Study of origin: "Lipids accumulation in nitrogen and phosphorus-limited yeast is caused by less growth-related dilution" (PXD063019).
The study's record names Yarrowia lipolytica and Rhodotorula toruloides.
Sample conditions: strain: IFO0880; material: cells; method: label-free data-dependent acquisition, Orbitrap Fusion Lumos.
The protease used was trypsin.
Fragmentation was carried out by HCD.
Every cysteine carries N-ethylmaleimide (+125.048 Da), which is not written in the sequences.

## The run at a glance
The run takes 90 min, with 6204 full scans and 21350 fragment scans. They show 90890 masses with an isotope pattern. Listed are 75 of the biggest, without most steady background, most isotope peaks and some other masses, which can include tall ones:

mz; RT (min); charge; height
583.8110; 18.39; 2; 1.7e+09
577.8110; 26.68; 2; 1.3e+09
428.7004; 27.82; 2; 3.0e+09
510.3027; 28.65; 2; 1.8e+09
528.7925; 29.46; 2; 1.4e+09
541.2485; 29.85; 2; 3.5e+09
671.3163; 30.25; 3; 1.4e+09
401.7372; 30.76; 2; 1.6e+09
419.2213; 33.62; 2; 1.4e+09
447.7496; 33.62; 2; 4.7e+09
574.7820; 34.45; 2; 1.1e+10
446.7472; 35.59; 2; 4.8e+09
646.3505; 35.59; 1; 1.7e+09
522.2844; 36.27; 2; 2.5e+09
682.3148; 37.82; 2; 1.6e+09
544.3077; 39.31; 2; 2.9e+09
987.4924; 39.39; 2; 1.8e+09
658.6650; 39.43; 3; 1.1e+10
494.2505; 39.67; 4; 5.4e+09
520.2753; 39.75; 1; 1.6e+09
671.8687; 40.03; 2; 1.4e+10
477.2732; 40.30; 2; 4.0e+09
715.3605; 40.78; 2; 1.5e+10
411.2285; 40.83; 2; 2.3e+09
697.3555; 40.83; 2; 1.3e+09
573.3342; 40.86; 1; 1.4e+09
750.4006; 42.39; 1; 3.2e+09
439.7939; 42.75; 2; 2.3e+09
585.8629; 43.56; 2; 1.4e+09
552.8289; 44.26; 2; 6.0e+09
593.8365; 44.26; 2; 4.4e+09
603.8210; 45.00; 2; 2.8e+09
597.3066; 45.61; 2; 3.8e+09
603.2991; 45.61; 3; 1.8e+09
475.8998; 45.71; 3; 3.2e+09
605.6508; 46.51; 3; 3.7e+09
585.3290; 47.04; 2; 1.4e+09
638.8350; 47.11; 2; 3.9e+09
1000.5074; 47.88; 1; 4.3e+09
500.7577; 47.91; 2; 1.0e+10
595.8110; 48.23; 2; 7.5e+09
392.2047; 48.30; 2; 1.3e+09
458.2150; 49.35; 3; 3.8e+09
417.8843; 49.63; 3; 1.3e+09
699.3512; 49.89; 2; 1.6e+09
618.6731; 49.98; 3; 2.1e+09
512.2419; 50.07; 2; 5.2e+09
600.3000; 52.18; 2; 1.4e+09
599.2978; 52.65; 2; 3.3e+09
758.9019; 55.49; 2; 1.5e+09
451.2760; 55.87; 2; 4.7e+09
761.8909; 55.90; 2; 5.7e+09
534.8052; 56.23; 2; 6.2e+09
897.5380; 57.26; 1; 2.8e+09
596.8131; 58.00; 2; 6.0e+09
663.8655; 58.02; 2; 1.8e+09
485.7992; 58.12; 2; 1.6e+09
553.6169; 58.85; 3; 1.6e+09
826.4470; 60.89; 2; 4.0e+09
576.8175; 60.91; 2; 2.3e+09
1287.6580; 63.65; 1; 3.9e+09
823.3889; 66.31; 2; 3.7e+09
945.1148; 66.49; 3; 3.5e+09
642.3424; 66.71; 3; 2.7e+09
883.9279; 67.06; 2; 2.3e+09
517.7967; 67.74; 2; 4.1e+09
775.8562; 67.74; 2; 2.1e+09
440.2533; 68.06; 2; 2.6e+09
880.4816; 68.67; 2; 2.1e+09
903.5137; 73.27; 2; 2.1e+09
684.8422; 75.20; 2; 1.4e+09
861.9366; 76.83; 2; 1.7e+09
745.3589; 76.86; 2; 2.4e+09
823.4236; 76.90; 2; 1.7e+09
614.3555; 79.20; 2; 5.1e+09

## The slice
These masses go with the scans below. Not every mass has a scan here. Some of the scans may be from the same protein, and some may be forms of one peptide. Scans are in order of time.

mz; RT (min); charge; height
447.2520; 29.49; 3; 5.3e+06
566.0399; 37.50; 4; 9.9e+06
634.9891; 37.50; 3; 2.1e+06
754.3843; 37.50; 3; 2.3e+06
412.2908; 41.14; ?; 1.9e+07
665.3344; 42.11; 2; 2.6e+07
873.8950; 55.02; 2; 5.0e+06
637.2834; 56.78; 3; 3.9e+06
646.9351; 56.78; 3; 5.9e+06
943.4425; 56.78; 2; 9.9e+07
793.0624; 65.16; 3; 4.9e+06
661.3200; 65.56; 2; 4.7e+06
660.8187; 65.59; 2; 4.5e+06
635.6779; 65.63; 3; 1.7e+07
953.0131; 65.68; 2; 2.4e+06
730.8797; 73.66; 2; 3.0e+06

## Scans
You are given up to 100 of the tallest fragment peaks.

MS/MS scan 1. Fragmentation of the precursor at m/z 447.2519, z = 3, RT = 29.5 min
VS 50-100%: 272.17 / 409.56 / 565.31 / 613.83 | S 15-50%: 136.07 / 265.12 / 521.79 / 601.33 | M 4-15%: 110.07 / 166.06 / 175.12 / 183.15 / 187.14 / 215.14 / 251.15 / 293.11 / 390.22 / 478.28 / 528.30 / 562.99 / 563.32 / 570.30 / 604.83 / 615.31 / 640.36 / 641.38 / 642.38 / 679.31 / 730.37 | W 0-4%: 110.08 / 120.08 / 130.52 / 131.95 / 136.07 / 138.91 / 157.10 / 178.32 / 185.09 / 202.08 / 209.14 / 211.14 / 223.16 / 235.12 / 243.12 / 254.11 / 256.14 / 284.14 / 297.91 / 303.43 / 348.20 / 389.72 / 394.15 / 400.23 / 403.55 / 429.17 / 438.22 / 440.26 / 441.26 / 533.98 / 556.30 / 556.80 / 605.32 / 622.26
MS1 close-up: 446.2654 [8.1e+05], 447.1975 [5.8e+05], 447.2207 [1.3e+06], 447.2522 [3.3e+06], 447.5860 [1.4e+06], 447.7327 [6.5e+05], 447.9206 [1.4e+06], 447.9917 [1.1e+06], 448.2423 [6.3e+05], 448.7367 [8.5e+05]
Match: LPSSANLTRPQR
Certainty: 0.95
From: BY PROTMAP: gi|472584788|gb|EMS22363.1| UDP-glucose:glycoprotein glucosyltransferase [Rhodosporidium toruloides NP11] gi|647401077|emb|CDR47046.1| RHTO0S13e05138g1_1 [Rhodosporidium toruloides] (FGENESH: predicted gene_18.98, A0A0K3CW64)
Matched peaks:
  565.31 y10^2+
  409.56 y11^3+
  613.83 y11^2+
  521.79 y9^2+
  175.12 y1
  570.30 b6
  183.15 a2
  604.83 y11-H2O^2+
  478.28 y8^2+
  640.36 y5-NH3
  605.32 y11-NH3^2+
  556.80 y10-NH3^2+
  556.30 y10-H2O^2+
  211.14 b2
  400.23 y3

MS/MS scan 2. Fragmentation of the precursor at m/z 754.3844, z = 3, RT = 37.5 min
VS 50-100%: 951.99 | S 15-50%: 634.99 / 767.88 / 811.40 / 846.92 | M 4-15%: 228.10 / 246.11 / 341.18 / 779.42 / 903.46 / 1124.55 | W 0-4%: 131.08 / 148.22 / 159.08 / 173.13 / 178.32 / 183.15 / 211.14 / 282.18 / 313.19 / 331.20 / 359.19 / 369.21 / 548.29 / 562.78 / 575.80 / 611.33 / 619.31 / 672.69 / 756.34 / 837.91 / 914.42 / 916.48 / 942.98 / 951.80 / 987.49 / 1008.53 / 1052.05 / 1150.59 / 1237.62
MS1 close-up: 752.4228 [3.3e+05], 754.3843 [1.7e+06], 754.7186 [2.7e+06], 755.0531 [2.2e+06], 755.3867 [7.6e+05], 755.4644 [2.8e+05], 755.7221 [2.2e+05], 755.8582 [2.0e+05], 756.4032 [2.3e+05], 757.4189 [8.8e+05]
Match: SASLPLASPAESPHHPAPNQPR
Certainty: 0.99
From: Proteophosphoglycan ppg4 (FGENESH: predicted gene_3.141, A0A0K3C804)
Matched peaks:
  951.99 y18^2+
  846.92 y16^2+
  767.88 y14^2+
  811.40 y15^2+
  779.42 y7
  228.10 b3-H2O
  246.11 b3
  903.46 y17^2+
  341.18 b4-H2O
  942.98 y18-H2O^2+
  916.48 y8
  183.15 int LP-CO
  211.14 int LP
  672.69 y19^3+
  1150.59 y10
  331.20 a4
  159.08 b2
  1052.05 y20^2+
  131.08 a2
  619.31 y11^2+
  369.21 int ASLP
  611.33 y5
  282.18 int PLA
  1237.62 y11
  1008.53 y19^2+
  837.91 y16-H2O^2+
  359.19 b4
  575.80 y10^2+

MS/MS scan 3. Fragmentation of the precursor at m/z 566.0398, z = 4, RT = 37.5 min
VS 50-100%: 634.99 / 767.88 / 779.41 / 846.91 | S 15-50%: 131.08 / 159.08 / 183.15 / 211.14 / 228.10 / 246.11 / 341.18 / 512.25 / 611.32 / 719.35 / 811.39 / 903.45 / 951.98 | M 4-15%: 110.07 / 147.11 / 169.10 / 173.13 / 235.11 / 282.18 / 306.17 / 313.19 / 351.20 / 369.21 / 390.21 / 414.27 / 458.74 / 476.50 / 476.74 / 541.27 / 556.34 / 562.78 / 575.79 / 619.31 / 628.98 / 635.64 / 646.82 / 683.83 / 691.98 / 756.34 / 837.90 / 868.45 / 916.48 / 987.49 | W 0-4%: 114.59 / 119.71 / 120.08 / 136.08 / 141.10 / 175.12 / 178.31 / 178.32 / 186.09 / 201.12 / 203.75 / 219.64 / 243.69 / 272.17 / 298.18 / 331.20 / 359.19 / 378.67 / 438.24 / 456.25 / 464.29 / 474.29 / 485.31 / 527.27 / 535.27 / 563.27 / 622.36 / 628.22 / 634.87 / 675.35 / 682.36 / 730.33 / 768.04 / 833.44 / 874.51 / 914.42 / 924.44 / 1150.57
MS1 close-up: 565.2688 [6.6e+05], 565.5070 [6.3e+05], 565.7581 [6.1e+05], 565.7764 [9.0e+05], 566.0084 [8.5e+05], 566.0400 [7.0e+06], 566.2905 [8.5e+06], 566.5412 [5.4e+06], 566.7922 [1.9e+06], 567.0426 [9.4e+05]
The same neutral mass as scan 2, at another charge and at about the same time. Recurring here: that scan's y10, y10^2+, y11^2+, y14^2+, y15^2+, y16^2+, y17^2+ and y18^2+.
Match: SASLPLASPAESPHHPAPNQPR
Certainty: 0.99
From: Proteophosphoglycan ppg4 (FGENESH: predicted gene_3.141, A0A0K3C804)
Matched peaks:
  634.99 y18^3+
  767.88 y14^2+
  846.91 y16^2+
  779.41 y7
  811.39 y15^2+
  512.25 y14^3+
  228.10 b3-H2O
  131.08 a2
  183.15 int LP-CO
  719.35 y13^2+
  246.11 b3
  211.14 int LP
  903.45 y17^2+
  159.08 b2
  341.18 b4-H2O
  611.32 y5
  951.98 y18^2+
  282.18 int PLA
  619.31 y11^2+
  683.83 y12^2+
  369.21 int ASLP
  173.13 int SL-CO
  390.21 y7^2+
  306.17 y5^2+
  837.90 y16-H2O^2+
  541.27 y15^3+
  110.07 immonium H
  916.48 y8
  575.79 y10^2+
  169.10 int PA
  458.74 y8^2+
  527.27 y9^2+
  141.10 int PA-CO
  1150.57 y10
  175.12 y1
  359.19 b4
  682.36 y6
  622.36 b7-H2O
  201.12 int SL
  331.20 a4
  456.25 b5
  438.24 b5-H2O
  272.17 y2
  298.18 int SLP

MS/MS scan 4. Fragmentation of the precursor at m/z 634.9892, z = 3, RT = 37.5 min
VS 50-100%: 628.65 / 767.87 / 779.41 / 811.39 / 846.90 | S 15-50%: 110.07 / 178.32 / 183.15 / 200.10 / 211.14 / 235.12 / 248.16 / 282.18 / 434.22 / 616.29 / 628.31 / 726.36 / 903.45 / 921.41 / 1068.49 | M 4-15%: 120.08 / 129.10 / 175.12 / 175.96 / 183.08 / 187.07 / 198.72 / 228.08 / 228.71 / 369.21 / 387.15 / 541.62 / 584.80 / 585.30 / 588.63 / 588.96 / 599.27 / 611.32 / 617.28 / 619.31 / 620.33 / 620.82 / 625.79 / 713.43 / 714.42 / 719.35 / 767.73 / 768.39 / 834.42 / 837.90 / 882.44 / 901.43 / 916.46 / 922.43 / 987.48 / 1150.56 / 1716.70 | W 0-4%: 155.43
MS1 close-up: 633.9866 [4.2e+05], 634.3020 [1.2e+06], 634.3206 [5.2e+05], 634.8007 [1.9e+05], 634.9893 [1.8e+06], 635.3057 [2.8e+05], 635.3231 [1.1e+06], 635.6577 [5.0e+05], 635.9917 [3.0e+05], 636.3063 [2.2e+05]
Compared with scan 3, the neutral mass is about 358.18 Da lighter. The two peak together, so the shorter may have broken off the longer in the ion source. The peaks in common include scan 3's y8, y10, y11^2+, y13^2+, y14^2+, y15^2+, y16^2+ and y17^2+.
Match: PLASPAESPHHPAPNQPR
Certainty: 0.99
From: Proteophosphoglycan ppg4 (FGENESH: predicted gene_3.141, A0A0K3C804)
Matched peaks:
  846.90 y16^2+
  767.87 y14^2+
  779.41 y7
  811.39 y15^2+
  183.15 a2
  903.45 y17^2+
  211.14 b2
  235.12 int PH
  110.07 immonium H
  282.18 b3
  369.21 b4
  916.46 y8
  611.32 y5
  175.12 y1
  619.31 y11^2+
  1150.56 y10
  719.35 y13^2+
  987.48 b10
  837.90 y16-H2O^2+

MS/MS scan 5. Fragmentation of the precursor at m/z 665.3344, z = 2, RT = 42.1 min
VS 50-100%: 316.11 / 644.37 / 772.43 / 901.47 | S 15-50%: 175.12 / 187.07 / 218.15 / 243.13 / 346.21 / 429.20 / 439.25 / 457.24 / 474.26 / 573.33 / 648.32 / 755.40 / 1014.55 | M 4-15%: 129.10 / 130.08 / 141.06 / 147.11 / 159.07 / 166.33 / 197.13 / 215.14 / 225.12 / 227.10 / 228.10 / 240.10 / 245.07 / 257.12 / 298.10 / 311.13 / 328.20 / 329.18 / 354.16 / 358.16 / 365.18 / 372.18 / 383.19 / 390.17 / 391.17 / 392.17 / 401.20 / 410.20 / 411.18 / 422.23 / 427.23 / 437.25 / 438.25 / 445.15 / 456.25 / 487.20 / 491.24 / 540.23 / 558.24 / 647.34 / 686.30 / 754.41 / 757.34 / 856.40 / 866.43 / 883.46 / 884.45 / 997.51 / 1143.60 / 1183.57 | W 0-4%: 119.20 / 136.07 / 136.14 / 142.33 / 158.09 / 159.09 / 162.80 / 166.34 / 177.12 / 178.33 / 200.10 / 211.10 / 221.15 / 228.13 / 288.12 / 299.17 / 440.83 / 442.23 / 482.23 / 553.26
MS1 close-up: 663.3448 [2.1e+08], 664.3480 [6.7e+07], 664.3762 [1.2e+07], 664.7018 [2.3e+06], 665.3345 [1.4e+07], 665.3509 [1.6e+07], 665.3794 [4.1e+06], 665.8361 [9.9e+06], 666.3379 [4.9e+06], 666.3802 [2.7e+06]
Match: ADELEQAVQQAK
Certainty: 0.99
From: BY PROTMAP: gi|472584788|gb|EMS22363.1| UDP-glucose:glycoprotein glucosyltransferase [Rhodosporidium toruloides NP11] gi|647401077|emb|CDR47046.1| RHTO0S13e05138g1_1 [Rhodosporidium toruloides] (FGENESH: predicted gene_18.98, A0A0K3CW64)
Matched peaks:
  901.47 y8
  316.11 b3
  772.43 y7
  644.37 y6
  187.07 b2
  573.33 y5
  474.26 y4
  1014.55 y9
  755.40 y7-NH3
  429.20 b4
  457.24 y4-NH3
  346.21 y3
  218.15 y2
  243.13 int EL
  245.07 int DE
  757.34 b7
  456.25 y4-H2O
  147.11 y1
  159.07 a2
  215.14 int EL-CO
  884.45 y8-NH3
  1143.60 y10
  328.20 y3-H2O
  558.24 b5
  358.16 int DEL
  329.18 y3-NH3
  883.46 y8-H2O
  686.30 b6
  401.20 a4
  298.10 b3-H2O
  856.40 b8
  129.10 y1-H2O
  540.23 b5-H2O
  487.20 int DELE
  427.23 int QAVQ
  372.18 int ELE
  1183.57 b11
  411.18 b4-H2O
  997.51 y9-NH3
  257.12 int QQ
  130.08 y1-NH3
  354.16 int ELE-H2O
  225.12 int EL-H2O
  200.10 int QA
  288.12 a3
  299.17 int QAV
  442.23 y8-H2O^2+

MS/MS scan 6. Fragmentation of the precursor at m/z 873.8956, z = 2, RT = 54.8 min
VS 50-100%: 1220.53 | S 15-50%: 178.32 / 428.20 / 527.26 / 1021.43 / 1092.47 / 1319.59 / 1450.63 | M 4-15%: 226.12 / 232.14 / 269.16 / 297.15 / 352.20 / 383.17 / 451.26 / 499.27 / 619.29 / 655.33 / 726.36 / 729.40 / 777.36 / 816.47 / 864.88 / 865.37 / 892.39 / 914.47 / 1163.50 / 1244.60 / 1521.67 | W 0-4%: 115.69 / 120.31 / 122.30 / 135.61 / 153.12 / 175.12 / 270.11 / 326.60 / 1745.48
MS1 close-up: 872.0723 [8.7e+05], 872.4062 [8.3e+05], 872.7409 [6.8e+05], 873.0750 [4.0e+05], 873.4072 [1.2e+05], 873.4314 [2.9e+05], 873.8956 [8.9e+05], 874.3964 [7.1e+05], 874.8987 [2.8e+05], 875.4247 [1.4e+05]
Match: GPAAMVGAAEDASNGSWR
Certainty: 0.99
From: Proteophosphoglycan ppg4 (FGENESH: predicted gene_3.141, A0A0K3C804)
Matched peaks:
  1220.53 y12
  1319.59 y13
  1092.47 y10
  1450.63 y14
  1021.43 y9
  527.26 b6
  428.20 b5
  1163.50 y11
  892.39 y8
  226.12 b3
  777.36 y7
  297.15 b4
  499.27 a6
  864.88 parent-H2O^2+
  269.16 a4
  655.33 b8
  619.29 y5
  726.36 b9
  1521.67 y15
  175.12 y1

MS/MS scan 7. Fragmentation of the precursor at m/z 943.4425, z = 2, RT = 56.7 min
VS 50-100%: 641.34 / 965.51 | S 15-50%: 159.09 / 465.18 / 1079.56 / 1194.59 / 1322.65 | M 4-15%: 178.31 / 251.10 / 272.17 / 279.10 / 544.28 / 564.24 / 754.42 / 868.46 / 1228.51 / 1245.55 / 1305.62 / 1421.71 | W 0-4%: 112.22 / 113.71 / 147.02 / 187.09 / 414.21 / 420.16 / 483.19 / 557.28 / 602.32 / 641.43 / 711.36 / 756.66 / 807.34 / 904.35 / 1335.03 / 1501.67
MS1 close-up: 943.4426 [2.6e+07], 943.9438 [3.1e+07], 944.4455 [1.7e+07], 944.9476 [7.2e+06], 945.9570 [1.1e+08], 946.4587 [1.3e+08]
Match: DYWVQDNPNLPGSQPR
Certainty: 0.99
From: Protein transporter SEC24 (FGENESH: predicted gene_9.105, A0A0K3CIY3)
Matched peaks:
  641.34 y6
  965.51 y9
  1322.65 y12
  465.18 b3
  159.09 immonium W
  1194.59 y11
  1079.56 y10
  1421.71 y13
  272.17 y2
  1245.55 b10
  1305.62 y12-NH3
  564.24 b4
  754.42 y7
  279.10 b2
  1228.51 b10-NH3
  868.46 y8
  251.10 a2
  544.28 y5
  904.35 b7-NH3
  414.21 int WVQ
  807.34 b6
  711.36 y13^2+

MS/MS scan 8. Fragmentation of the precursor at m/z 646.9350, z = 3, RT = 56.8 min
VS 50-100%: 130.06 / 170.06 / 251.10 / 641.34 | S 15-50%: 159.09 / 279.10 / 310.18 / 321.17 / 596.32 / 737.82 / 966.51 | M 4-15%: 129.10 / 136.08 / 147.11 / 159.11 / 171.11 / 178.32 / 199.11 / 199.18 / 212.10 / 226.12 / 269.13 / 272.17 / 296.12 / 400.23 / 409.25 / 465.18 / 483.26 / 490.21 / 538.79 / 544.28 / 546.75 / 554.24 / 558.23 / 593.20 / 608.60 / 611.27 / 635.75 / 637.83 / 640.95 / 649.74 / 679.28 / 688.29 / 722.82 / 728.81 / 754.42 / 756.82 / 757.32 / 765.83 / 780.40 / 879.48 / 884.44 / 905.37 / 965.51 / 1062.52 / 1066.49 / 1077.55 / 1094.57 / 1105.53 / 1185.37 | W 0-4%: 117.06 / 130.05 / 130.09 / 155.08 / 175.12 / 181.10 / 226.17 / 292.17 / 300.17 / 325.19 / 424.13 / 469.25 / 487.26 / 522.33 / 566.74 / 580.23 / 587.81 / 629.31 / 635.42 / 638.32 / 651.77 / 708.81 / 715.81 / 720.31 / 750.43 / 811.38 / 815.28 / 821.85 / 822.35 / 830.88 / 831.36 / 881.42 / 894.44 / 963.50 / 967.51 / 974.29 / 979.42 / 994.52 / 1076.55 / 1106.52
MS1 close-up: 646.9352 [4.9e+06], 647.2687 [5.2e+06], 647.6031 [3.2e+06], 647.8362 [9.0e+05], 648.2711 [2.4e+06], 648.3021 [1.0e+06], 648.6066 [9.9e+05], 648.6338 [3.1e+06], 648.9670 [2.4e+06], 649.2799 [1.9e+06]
Compared with scan 7, this peptide measures about 52.91 Da heavier. Recurring here: that scan's b2, b3, y2, y5, y6, y7 and y9. Shifted by that mass, divided by the ion's charge: that scan's y13^2+ to 737.82.
Match: DYWVQDNPNLPGSQPR with an iron(III) ion in place of three protons (+52.911 Da) (unlocalised)
Certainty: 0.90
From: Protein transporter SEC24 (FGENESH: predicted gene_9.105, A0A0K3CIY3)
Matched peaks:
  641.34 y6
  251.10 a2
  279.10 b2
  159.09 immonium W
  321.17 y6^2+
  737.82 y13^2+
  272.17 y2
  965.51 y9
  136.08 immonium Y
  728.81 y13-H2O^2+
  544.28 y5
  688.29 y12^2+
  465.18 b3
  754.42 y7
  212.10 int NP
  483.26 y9^2+
  679.28 y12-H2O^2+
  554.24 y14^3+
  640.95 parent-H2O^3+
  226.12 int QP
  400.23 y3
  1185.37 b9
  1062.52 y10-NH3
  822.35 y14-NH3^2+
  469.25 y4-H2O
  974.29 b7
  325.19 int PNL
  821.85 y14-H2O^2+
  487.26 y4
  175.12 y1
  155.08 int PG

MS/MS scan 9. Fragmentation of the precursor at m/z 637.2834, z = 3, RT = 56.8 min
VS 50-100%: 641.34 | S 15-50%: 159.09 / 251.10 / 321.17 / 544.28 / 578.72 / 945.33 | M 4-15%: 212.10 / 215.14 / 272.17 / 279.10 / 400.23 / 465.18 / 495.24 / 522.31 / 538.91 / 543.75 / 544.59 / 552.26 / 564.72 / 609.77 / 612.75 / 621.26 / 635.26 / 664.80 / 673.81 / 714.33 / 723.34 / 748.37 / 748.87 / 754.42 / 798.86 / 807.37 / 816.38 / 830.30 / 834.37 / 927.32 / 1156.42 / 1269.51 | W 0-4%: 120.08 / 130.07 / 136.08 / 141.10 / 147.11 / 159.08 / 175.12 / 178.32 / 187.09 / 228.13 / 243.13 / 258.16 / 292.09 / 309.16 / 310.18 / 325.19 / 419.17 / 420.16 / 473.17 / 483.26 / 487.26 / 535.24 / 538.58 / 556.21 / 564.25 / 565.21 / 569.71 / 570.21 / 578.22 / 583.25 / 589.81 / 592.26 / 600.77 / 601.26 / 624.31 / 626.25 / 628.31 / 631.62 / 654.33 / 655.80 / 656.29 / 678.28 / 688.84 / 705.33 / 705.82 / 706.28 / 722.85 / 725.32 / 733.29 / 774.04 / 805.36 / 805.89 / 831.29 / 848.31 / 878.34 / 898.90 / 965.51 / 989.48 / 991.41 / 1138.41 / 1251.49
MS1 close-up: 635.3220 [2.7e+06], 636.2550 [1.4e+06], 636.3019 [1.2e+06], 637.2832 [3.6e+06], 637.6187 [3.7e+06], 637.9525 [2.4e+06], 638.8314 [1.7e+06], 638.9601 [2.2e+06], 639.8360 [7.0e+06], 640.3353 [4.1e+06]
Compared with scan 7, the neutral mass is about 23.96 Da heavier. The peaks in common include that scan's b2, b3, b4, y2, y5, y6, y7 and y9. Shifted by that mass, divided by the ion's charge: scan 7's b6 to 831.29, b10 to 1269.51, y13^2+ to 723.34.
Match: DYWVQDNPNLPGSQPR plus an aluminium ion in place of three protons (+23.958 Da), site not determined
Certainty: 0.90
From: Protein transporter SEC24 (FGENESH: predicted gene_9.105, A0A0K3CIY3)
Matched peaks:
  641.34 y6
  321.17 y6^2+
  159.09 immonium W
  251.10 a2
  544.28 y5
  945.33 b7
  1156.42 b9
  465.18 b3
  723.34 y13^2+
  664.80 y12-H2O^2+
  816.38 y14^2+
  673.81 y12^2+
  714.33 y13-H2O^2+
  272.17 y2
  807.37 y14-H2O^2+
  754.42 y7
  927.32 b7-H2O
  1269.51 b10
  279.10 b2
  212.10 int NP
  609.77 y11^2+
  544.59 y14^3+
  400.23 y3
  600.77 y11-H2O^2+
  564.25 b4
  136.08 immonium Y
  487.26 y4
  1251.49 b10-H2O
  831.29 b6
  1138.41 b9-H2O
  624.31 y6-NH3
  325.19 int PNL
  965.51 y9
  601.26 y11-NH3^2+
  228.13 int VQ
  175.12 y1

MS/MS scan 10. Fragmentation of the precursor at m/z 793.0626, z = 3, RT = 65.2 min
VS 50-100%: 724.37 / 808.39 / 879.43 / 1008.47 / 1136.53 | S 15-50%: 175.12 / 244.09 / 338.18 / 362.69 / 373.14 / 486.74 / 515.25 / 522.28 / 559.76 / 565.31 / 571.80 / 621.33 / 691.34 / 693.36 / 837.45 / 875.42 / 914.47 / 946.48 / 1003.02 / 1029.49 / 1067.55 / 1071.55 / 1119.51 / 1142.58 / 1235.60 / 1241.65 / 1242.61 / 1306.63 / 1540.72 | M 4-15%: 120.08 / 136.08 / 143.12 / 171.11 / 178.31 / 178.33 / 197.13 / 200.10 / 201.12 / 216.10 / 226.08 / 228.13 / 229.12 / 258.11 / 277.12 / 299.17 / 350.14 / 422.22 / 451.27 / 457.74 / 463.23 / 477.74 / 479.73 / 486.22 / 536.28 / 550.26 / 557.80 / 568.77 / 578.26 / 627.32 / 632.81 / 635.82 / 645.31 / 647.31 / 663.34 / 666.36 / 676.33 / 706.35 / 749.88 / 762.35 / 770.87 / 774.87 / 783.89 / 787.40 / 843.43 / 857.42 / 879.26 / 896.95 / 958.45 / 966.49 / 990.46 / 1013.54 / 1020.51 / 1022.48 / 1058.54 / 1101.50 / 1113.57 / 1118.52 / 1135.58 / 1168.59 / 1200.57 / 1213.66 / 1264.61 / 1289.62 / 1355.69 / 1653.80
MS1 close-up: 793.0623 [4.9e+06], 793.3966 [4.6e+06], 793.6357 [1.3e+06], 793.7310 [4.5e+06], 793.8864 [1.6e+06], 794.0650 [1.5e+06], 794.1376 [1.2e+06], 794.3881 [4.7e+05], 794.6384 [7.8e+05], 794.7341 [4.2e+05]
Match: IDPDHIPSPVAVQEADQNLYR
Certainty: 0.99
From: Protein transporter SEC24 (FGENESH: predicted gene_9.105, A0A0K3CIY3)
Matched peaks:
  1008.47 y8
  1136.53 y9
  879.43 y7
  808.39 y6
  1142.58 b11
  691.34 b6
  571.80 b11^2+
  1119.51 y9-NH3
  1241.65 b12
  693.36 y5
  338.18 y2
  1071.55 b10
  1235.60 y10
  244.09 int DQ
  559.76 y9-H2O^2+
  875.42 b8
  565.31 y4
  1306.63 y11
  175.12 y1
  486.74 b9^2+
  621.33 b12^2+
  578.26 b5
  536.28 b10^2+
  857.42 b8-H2O
  463.23 int PDHI
  229.12 b2
  568.77 y9^2+
  228.13 int VQ
  216.10 int DQ-CO
  477.74 b9-H2O^2+
  1118.52 y9-H2O
  990.46 y8-H2O
  451.27 y3
  663.34 a6
  1289.62 y11-NH3
  749.88 b14^2+
  258.11 int QE
  136.08 immonium Y
  299.17 int AVQ
  171.11 int VA
  1020.51 b19^2+
  143.12 int VA-CO
  201.12 a2
  1213.66 a12
  550.26 a5
  350.14 int PDH
  647.31 int PDHIPS
  645.31 y11-NH3^2+
  197.13 int PV

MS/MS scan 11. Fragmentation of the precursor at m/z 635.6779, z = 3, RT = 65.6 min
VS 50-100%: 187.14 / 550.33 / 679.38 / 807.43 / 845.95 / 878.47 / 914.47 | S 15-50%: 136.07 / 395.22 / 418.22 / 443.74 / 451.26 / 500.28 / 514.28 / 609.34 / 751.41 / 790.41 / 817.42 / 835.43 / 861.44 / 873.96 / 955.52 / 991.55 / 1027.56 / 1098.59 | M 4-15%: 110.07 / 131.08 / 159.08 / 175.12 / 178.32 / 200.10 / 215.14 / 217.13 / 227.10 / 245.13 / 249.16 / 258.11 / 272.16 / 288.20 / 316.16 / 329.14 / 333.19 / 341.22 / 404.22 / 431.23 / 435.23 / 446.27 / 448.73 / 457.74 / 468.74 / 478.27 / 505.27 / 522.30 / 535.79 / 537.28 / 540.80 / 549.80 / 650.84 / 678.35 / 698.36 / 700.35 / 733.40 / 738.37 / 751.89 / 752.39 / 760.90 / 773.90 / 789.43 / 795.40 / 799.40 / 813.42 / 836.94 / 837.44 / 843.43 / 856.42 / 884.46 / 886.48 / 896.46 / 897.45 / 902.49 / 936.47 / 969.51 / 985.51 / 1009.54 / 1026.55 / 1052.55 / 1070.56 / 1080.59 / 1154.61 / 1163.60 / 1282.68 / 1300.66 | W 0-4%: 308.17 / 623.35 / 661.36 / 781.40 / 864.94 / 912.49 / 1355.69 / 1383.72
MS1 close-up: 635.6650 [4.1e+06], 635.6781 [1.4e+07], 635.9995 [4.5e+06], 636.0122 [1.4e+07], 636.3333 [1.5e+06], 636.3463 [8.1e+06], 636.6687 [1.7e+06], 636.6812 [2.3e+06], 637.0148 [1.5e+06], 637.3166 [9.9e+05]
Match: TLGLHTQYLAQEVYLR
Certainty: 0.99
From: BY PROTMAP: gi|472584788|gb|EMS22363.1| UDP-glucose:glycoprotein glucosyltransferase [Rhodosporidium toruloides NP11] gi|647401077|emb|CDR47046.1| RHTO0S13e05138g1_1 [Rhodosporidium toruloides] (FGENESH: predicted gene_18.98, A0A0K3CW64)
Matched peaks:
  878.47 y7
  807.43 y6
  679.38 y5
  914.47 b8
  550.33 y4
  845.95 y14^2+
  187.14 a2
  451.26 y3
  1027.56 b9
  1098.59 b10
  136.07 immonium Y
  751.41 b7
  395.22 y6-H2O^2+
  790.41 y6-NH3
  514.28 b9^2+
  861.44 y7-NH3
  991.55 y8
  175.12 y1
  896.46 b8-H2O
  837.44 y14-NH3^2+
  215.14 b2
  678.35 b12^2+
  457.74 b8^2+
  200.10 int AQ
  288.20 y2
  836.94 y14-H2O^2+
  448.73 b8-H2O^2+
  733.40 b7-H2O
  760.90 y12^2+
  505.27 b9-H2O^2+
  549.80 b10^2+
  404.22 y6^2+
  258.11 int QE
  1154.61 y9
  110.07 immonium H
  752.39 y12-H2O^2+ 13C
  272.16 b3
  431.23 y7-NH3^2+
  886.48 a8
  789.43 y6-H2O
  1009.54 b9-H2O
  902.49 y15^2+
  329.14 int AQE
  1282.68 y10
  522.30 b5
  897.45 b8-NH3
  540.80 b10-H2O^2+
  751.89 y12-H2O^2+
  1080.59 b10-H2O
  623.35 b6
  661.36 y5-H2O
  1383.72 y11
  308.17 int GLH
  1355.69 b12
Probable co-eluting peptide: SAISFVHGGITPEYLASR, charge 3, m/z 635.67; its peaks: b2 159.08, y3 333.19, y4 446.27, y5 609.34, y6 738.37, b8 799.40, y7 835.43, y8 936.47, b10 969.51, b11 1070.56, y11 1163.60, y12 1300.66

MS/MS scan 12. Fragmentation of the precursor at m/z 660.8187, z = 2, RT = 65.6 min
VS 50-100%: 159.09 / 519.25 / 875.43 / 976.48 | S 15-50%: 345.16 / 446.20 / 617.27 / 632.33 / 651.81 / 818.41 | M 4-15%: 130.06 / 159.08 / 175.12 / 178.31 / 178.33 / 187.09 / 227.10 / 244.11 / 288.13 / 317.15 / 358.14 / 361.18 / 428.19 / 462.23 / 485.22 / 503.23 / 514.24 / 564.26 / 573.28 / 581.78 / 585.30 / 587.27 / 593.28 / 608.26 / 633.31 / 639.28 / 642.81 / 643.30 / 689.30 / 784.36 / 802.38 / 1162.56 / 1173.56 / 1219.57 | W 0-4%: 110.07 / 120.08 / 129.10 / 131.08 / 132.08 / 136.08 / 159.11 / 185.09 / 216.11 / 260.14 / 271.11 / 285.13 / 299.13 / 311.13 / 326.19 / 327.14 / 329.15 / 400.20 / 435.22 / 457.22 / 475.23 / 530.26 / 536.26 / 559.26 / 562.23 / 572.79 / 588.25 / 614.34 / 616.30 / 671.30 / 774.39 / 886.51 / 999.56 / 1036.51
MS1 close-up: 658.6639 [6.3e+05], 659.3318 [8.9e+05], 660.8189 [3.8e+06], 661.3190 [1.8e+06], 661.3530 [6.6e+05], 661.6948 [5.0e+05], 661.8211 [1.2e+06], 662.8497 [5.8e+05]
Match: TGWTGWLGTGER
Certainty: 0.99
From: Uncharacterized protein (AAT19DRAFT_12309, A0A2T0AFV3)
Matched peaks:
  976.48 y9
  875.43 y8
  159.09 immonium W
  519.25 y5
  632.33 y6
  345.16 b3
  818.41 y7
  651.81 parent-H2O^2+
  446.20 b4
  462.23 y4
  581.78 y10^2+
  288.13 int WT
  361.18 y3
  175.12 y1
  159.08 b2
  1162.56 y10
  244.11 int GW
  573.28 y10-NH3^2+
  428.19 b4-H2O
  802.38 b7
  503.23 b5
  689.30 b6
  485.22 b5-H2O
  1219.57 y11
  671.30 b6-H2O
  327.14 b3-H2O
  572.79 y10-H2O^2+
  475.23 a5
  131.08 a2
  774.39 a7
  260.14 int WT-CO
  216.11 int GW-CO

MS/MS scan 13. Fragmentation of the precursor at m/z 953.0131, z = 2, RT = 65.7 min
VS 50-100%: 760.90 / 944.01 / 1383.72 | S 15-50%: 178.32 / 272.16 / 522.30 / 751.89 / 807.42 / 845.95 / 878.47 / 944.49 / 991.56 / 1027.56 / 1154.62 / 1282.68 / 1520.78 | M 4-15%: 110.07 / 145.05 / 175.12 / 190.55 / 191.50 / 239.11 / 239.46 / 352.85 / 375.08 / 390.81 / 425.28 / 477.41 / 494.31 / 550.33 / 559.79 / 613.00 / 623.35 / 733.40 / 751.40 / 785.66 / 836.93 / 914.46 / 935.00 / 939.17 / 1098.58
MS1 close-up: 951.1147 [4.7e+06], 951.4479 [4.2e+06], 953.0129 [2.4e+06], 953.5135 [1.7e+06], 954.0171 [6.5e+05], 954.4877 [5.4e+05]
The same neutral mass as scan 11, in a different charge state and at about the same time. The peaks in common include scan 11's y6, y7, y8, y9, y10, y11, y12^2+ and y14^2+.
Match: TLGLHTQYLAQEVYLR
Certainty: 0.99
From: BY PROTMAP: gi|472584788|gb|EMS22363.1| UDP-glucose:glycoprotein glucosyltransferase [Rhodosporidium toruloides NP11] gi|647401077|emb|CDR47046.1| RHTO0S13e05138g1_1 [Rhodosporidium toruloides] (FGENESH: predicted gene_18.98, A0A0K3CW64)
Matched peaks:
  944.01 parent-H2O^2+
  1383.72 y11
  760.90 y12^2+
  845.95 y14^2+
  1282.68 y10
  878.47 y7
  1520.78 y12
  1154.62 y9
  944.49 parent-NH3^2+
  522.30 b5
  751.89 y12-H2O^2+
  807.42 y6
  991.56 y8
  272.16 b3
  1027.56 b9
  110.07 immonium H
  550.33 y4
  751.40 b7
  623.35 b6
  1098.58 b10
  239.11 int HT
  733.40 b7-H2O
  914.46 b8
  175.12 y1
  494.31 a5

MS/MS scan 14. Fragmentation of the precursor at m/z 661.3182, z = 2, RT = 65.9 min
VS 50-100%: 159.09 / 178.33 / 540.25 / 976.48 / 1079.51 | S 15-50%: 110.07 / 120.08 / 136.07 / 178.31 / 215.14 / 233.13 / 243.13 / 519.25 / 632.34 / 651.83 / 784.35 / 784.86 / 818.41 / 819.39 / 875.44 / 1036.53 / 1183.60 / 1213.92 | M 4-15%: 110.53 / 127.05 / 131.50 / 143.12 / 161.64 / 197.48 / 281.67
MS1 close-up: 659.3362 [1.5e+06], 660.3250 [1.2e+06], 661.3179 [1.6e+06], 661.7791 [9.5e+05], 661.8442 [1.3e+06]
Match: TGWTGWLGTGER isolated at M+1
Certainty: 0.90
From: Uncharacterized protein (AAT19DRAFT_12309, A0A2T0AFV3)
Matched peaks:
  159.09 immonium W
  976.48 y9
  875.44 y8
  519.25 y5
  632.34 y6
  818.41 y7

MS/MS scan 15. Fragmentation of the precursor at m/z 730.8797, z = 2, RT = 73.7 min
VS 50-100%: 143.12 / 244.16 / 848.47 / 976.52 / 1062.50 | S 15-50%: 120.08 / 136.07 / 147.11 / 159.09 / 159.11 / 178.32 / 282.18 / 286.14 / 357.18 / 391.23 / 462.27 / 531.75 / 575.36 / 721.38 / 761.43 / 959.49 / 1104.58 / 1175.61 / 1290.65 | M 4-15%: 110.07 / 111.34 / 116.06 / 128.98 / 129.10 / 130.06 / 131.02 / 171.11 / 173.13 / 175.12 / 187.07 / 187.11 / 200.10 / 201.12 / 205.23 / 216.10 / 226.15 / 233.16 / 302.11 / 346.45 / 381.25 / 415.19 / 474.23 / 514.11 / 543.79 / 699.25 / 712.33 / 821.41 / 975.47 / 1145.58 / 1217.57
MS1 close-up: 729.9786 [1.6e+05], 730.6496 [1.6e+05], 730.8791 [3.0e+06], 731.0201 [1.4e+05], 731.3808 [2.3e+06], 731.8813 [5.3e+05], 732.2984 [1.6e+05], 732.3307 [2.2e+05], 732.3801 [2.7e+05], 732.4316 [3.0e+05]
Match: GIDAQQSWLAFPK
Certainty: 0.99
From: BY PROTMAP: gi|472584788|gb|EMS22363.1| UDP-glucose:glycoprotein glucosyltransferase [Rhodosporidium toruloides NP11] gi|647401077|emb|CDR47046.1| RHTO0S13e05138g1_1 [Rhodosporidium toruloides] (FGENESH: predicted gene_18.98, A0A0K3CW64)
Matched peaks:
  976.52 y8
  244.16 y2
  848.47 y7
  143.12 a2
  286.14 b3
  1290.65 y11
  1104.58 y9
  391.23 y3
  761.43 y6
  1175.61 y10
  575.36 y5
  120.08 immonium F
  462.27 y4
  357.18 b4
  159.09 immonium W
  959.49 y8-NH3
  147.11 y1
  129.10 y1-H2O
  187.07 int DA
  200.10 int AQ
  171.11 b2
  226.15 y2-H2O
  415.19 int AQQS
  543.79 y9-H2O^2+
  216.10 int QS

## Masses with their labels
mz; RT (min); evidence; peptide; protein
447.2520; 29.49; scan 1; LPSSANLTRPQR; BY PROTMAP: gi|472584788|gb|EMS22363.1| UDP-glucose:glycoprotein glucosyltransferase [Rhodosporidium toruloides NP11] gi|647401077|emb|CDR47046.1| RHTO0S13e05138g1_1 [Rhodosporidium toruloides] (A0A0K3CW64)
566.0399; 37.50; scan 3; SASLPLASPAESPHHPAPNQPR; Proteophosphoglycan ppg4 (A0A0K3C804)
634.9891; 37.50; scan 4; PLASPAESPHHPAPNQPR; Proteophosphoglycan ppg4 (A0A0K3C804)
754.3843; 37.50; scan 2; SASLPLASPAESPHHPAPNQPR; Proteophosphoglycan ppg4 (A0A0K3C804)
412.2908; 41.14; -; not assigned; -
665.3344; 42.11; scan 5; ADELEQAVQQAK; BY PROTMAP: gi|472584788|gb|EMS22363.1| UDP-glucose:glycoprotein glucosyltransferase [Rhodosporidium toruloides NP11] gi|647401077|emb|CDR47046.1| RHTO0S13e05138g1_1 [Rhodosporidium toruloides] (A0A0K3CW64)
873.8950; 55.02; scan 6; GPAAMVGAAEDASNGSWR; Proteophosphoglycan ppg4 (A0A0K3C804)
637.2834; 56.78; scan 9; DYWVQDNPNLPGSQPR with an aluminium ion in place of three protons (+23.958 Da); the site is not settled; Protein transporter SEC24 (A0A0K3CIY3)
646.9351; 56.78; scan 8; DYWVQDNPNLPGSQPR and an iron(III) ion in place of three protons (+52.911 Da), position not fixed by the fragments; Protein transporter SEC24 (A0A0K3CIY3)
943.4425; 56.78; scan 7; DYWVQDNPNLPGSQPR; Protein transporter SEC24 (A0A0K3CIY3)
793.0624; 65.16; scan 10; IDPDHIPSPVAVQEADQNLYR; Protein transporter SEC24 (A0A0K3CIY3)
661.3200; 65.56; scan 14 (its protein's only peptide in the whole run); TGWTGWLGTGER isolated at M+1; Uncharacterized protein (A0A2T0AFV3) (rests on one peptide)
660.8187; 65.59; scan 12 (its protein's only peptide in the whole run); TGWTGWLGTGER; Uncharacterized protein (A0A2T0AFV3) (rests on one peptide)
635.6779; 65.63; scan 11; TLGLHTQYLAQEVYLR; BY PROTMAP: gi|472584788|gb|EMS22363.1| UDP-glucose:glycoprotein glucosyltransferase [Rhodosporidium toruloides NP11] gi|647401077|emb|CDR47046.1| RHTO0S13e05138g1_1 [Rhodosporidium toruloides] (A0A0K3CW64)
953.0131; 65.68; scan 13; TLGLHTQYLAQEVYLR; BY PROTMAP: gi|472584788|gb|EMS22363.1| UDP-glucose:glycoprotein glucosyltransferase [Rhodosporidium toruloides NP11] gi|647401077|emb|CDR47046.1| RHTO0S13e05138g1_1 [Rhodosporidium toruloides] (A0A0K3CW64)
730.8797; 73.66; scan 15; GIDAQQSWLAFPK; BY PROTMAP: gi|472584788|gb|EMS22363.1| UDP-glucose:glycoprotein glucosyltransferase [Rhodosporidium toruloides NP11] gi|647401077|emb|CDR47046.1| RHTO0S13e05138g1_1 [Rhodosporidium toruloides] (A0A0K3CW64)

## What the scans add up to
- Scans 1, 5, 11, 13 and 15: 4 peptides of BY PROTMAP: gi|472584788|gb|EMS22363.1| UDP-glucose:glycoprotein glucosyltransferase [Rhodosporidium toruloides NP11] gi|647401077|emb|CDR47046.1| RHTO0S13e05138g1_1 [Rhodosporidium toruloides] (FGENESH: predicted gene_18.98, A0A0K3CW64). These scans cover residues 205-216, 731-746, 1157-1169 and 1652-1663 of its 1693 residues.
- Scans 2, 3, 4 and 6: 3 peptides of Proteophosphoglycan ppg4 (FGENESH: predicted gene_3.141, A0A0K3C804). These scans cover residues 57-78 and 108-125 of its 1248 residues.
- Scans 7, 8, 9 and 10: 2 peptides of Protein transporter SEC24 (FGENESH: predicted gene_9.105, A0A0K3CIY3). These scans cover residues 222-242 and 391-406 of its 1034 residues.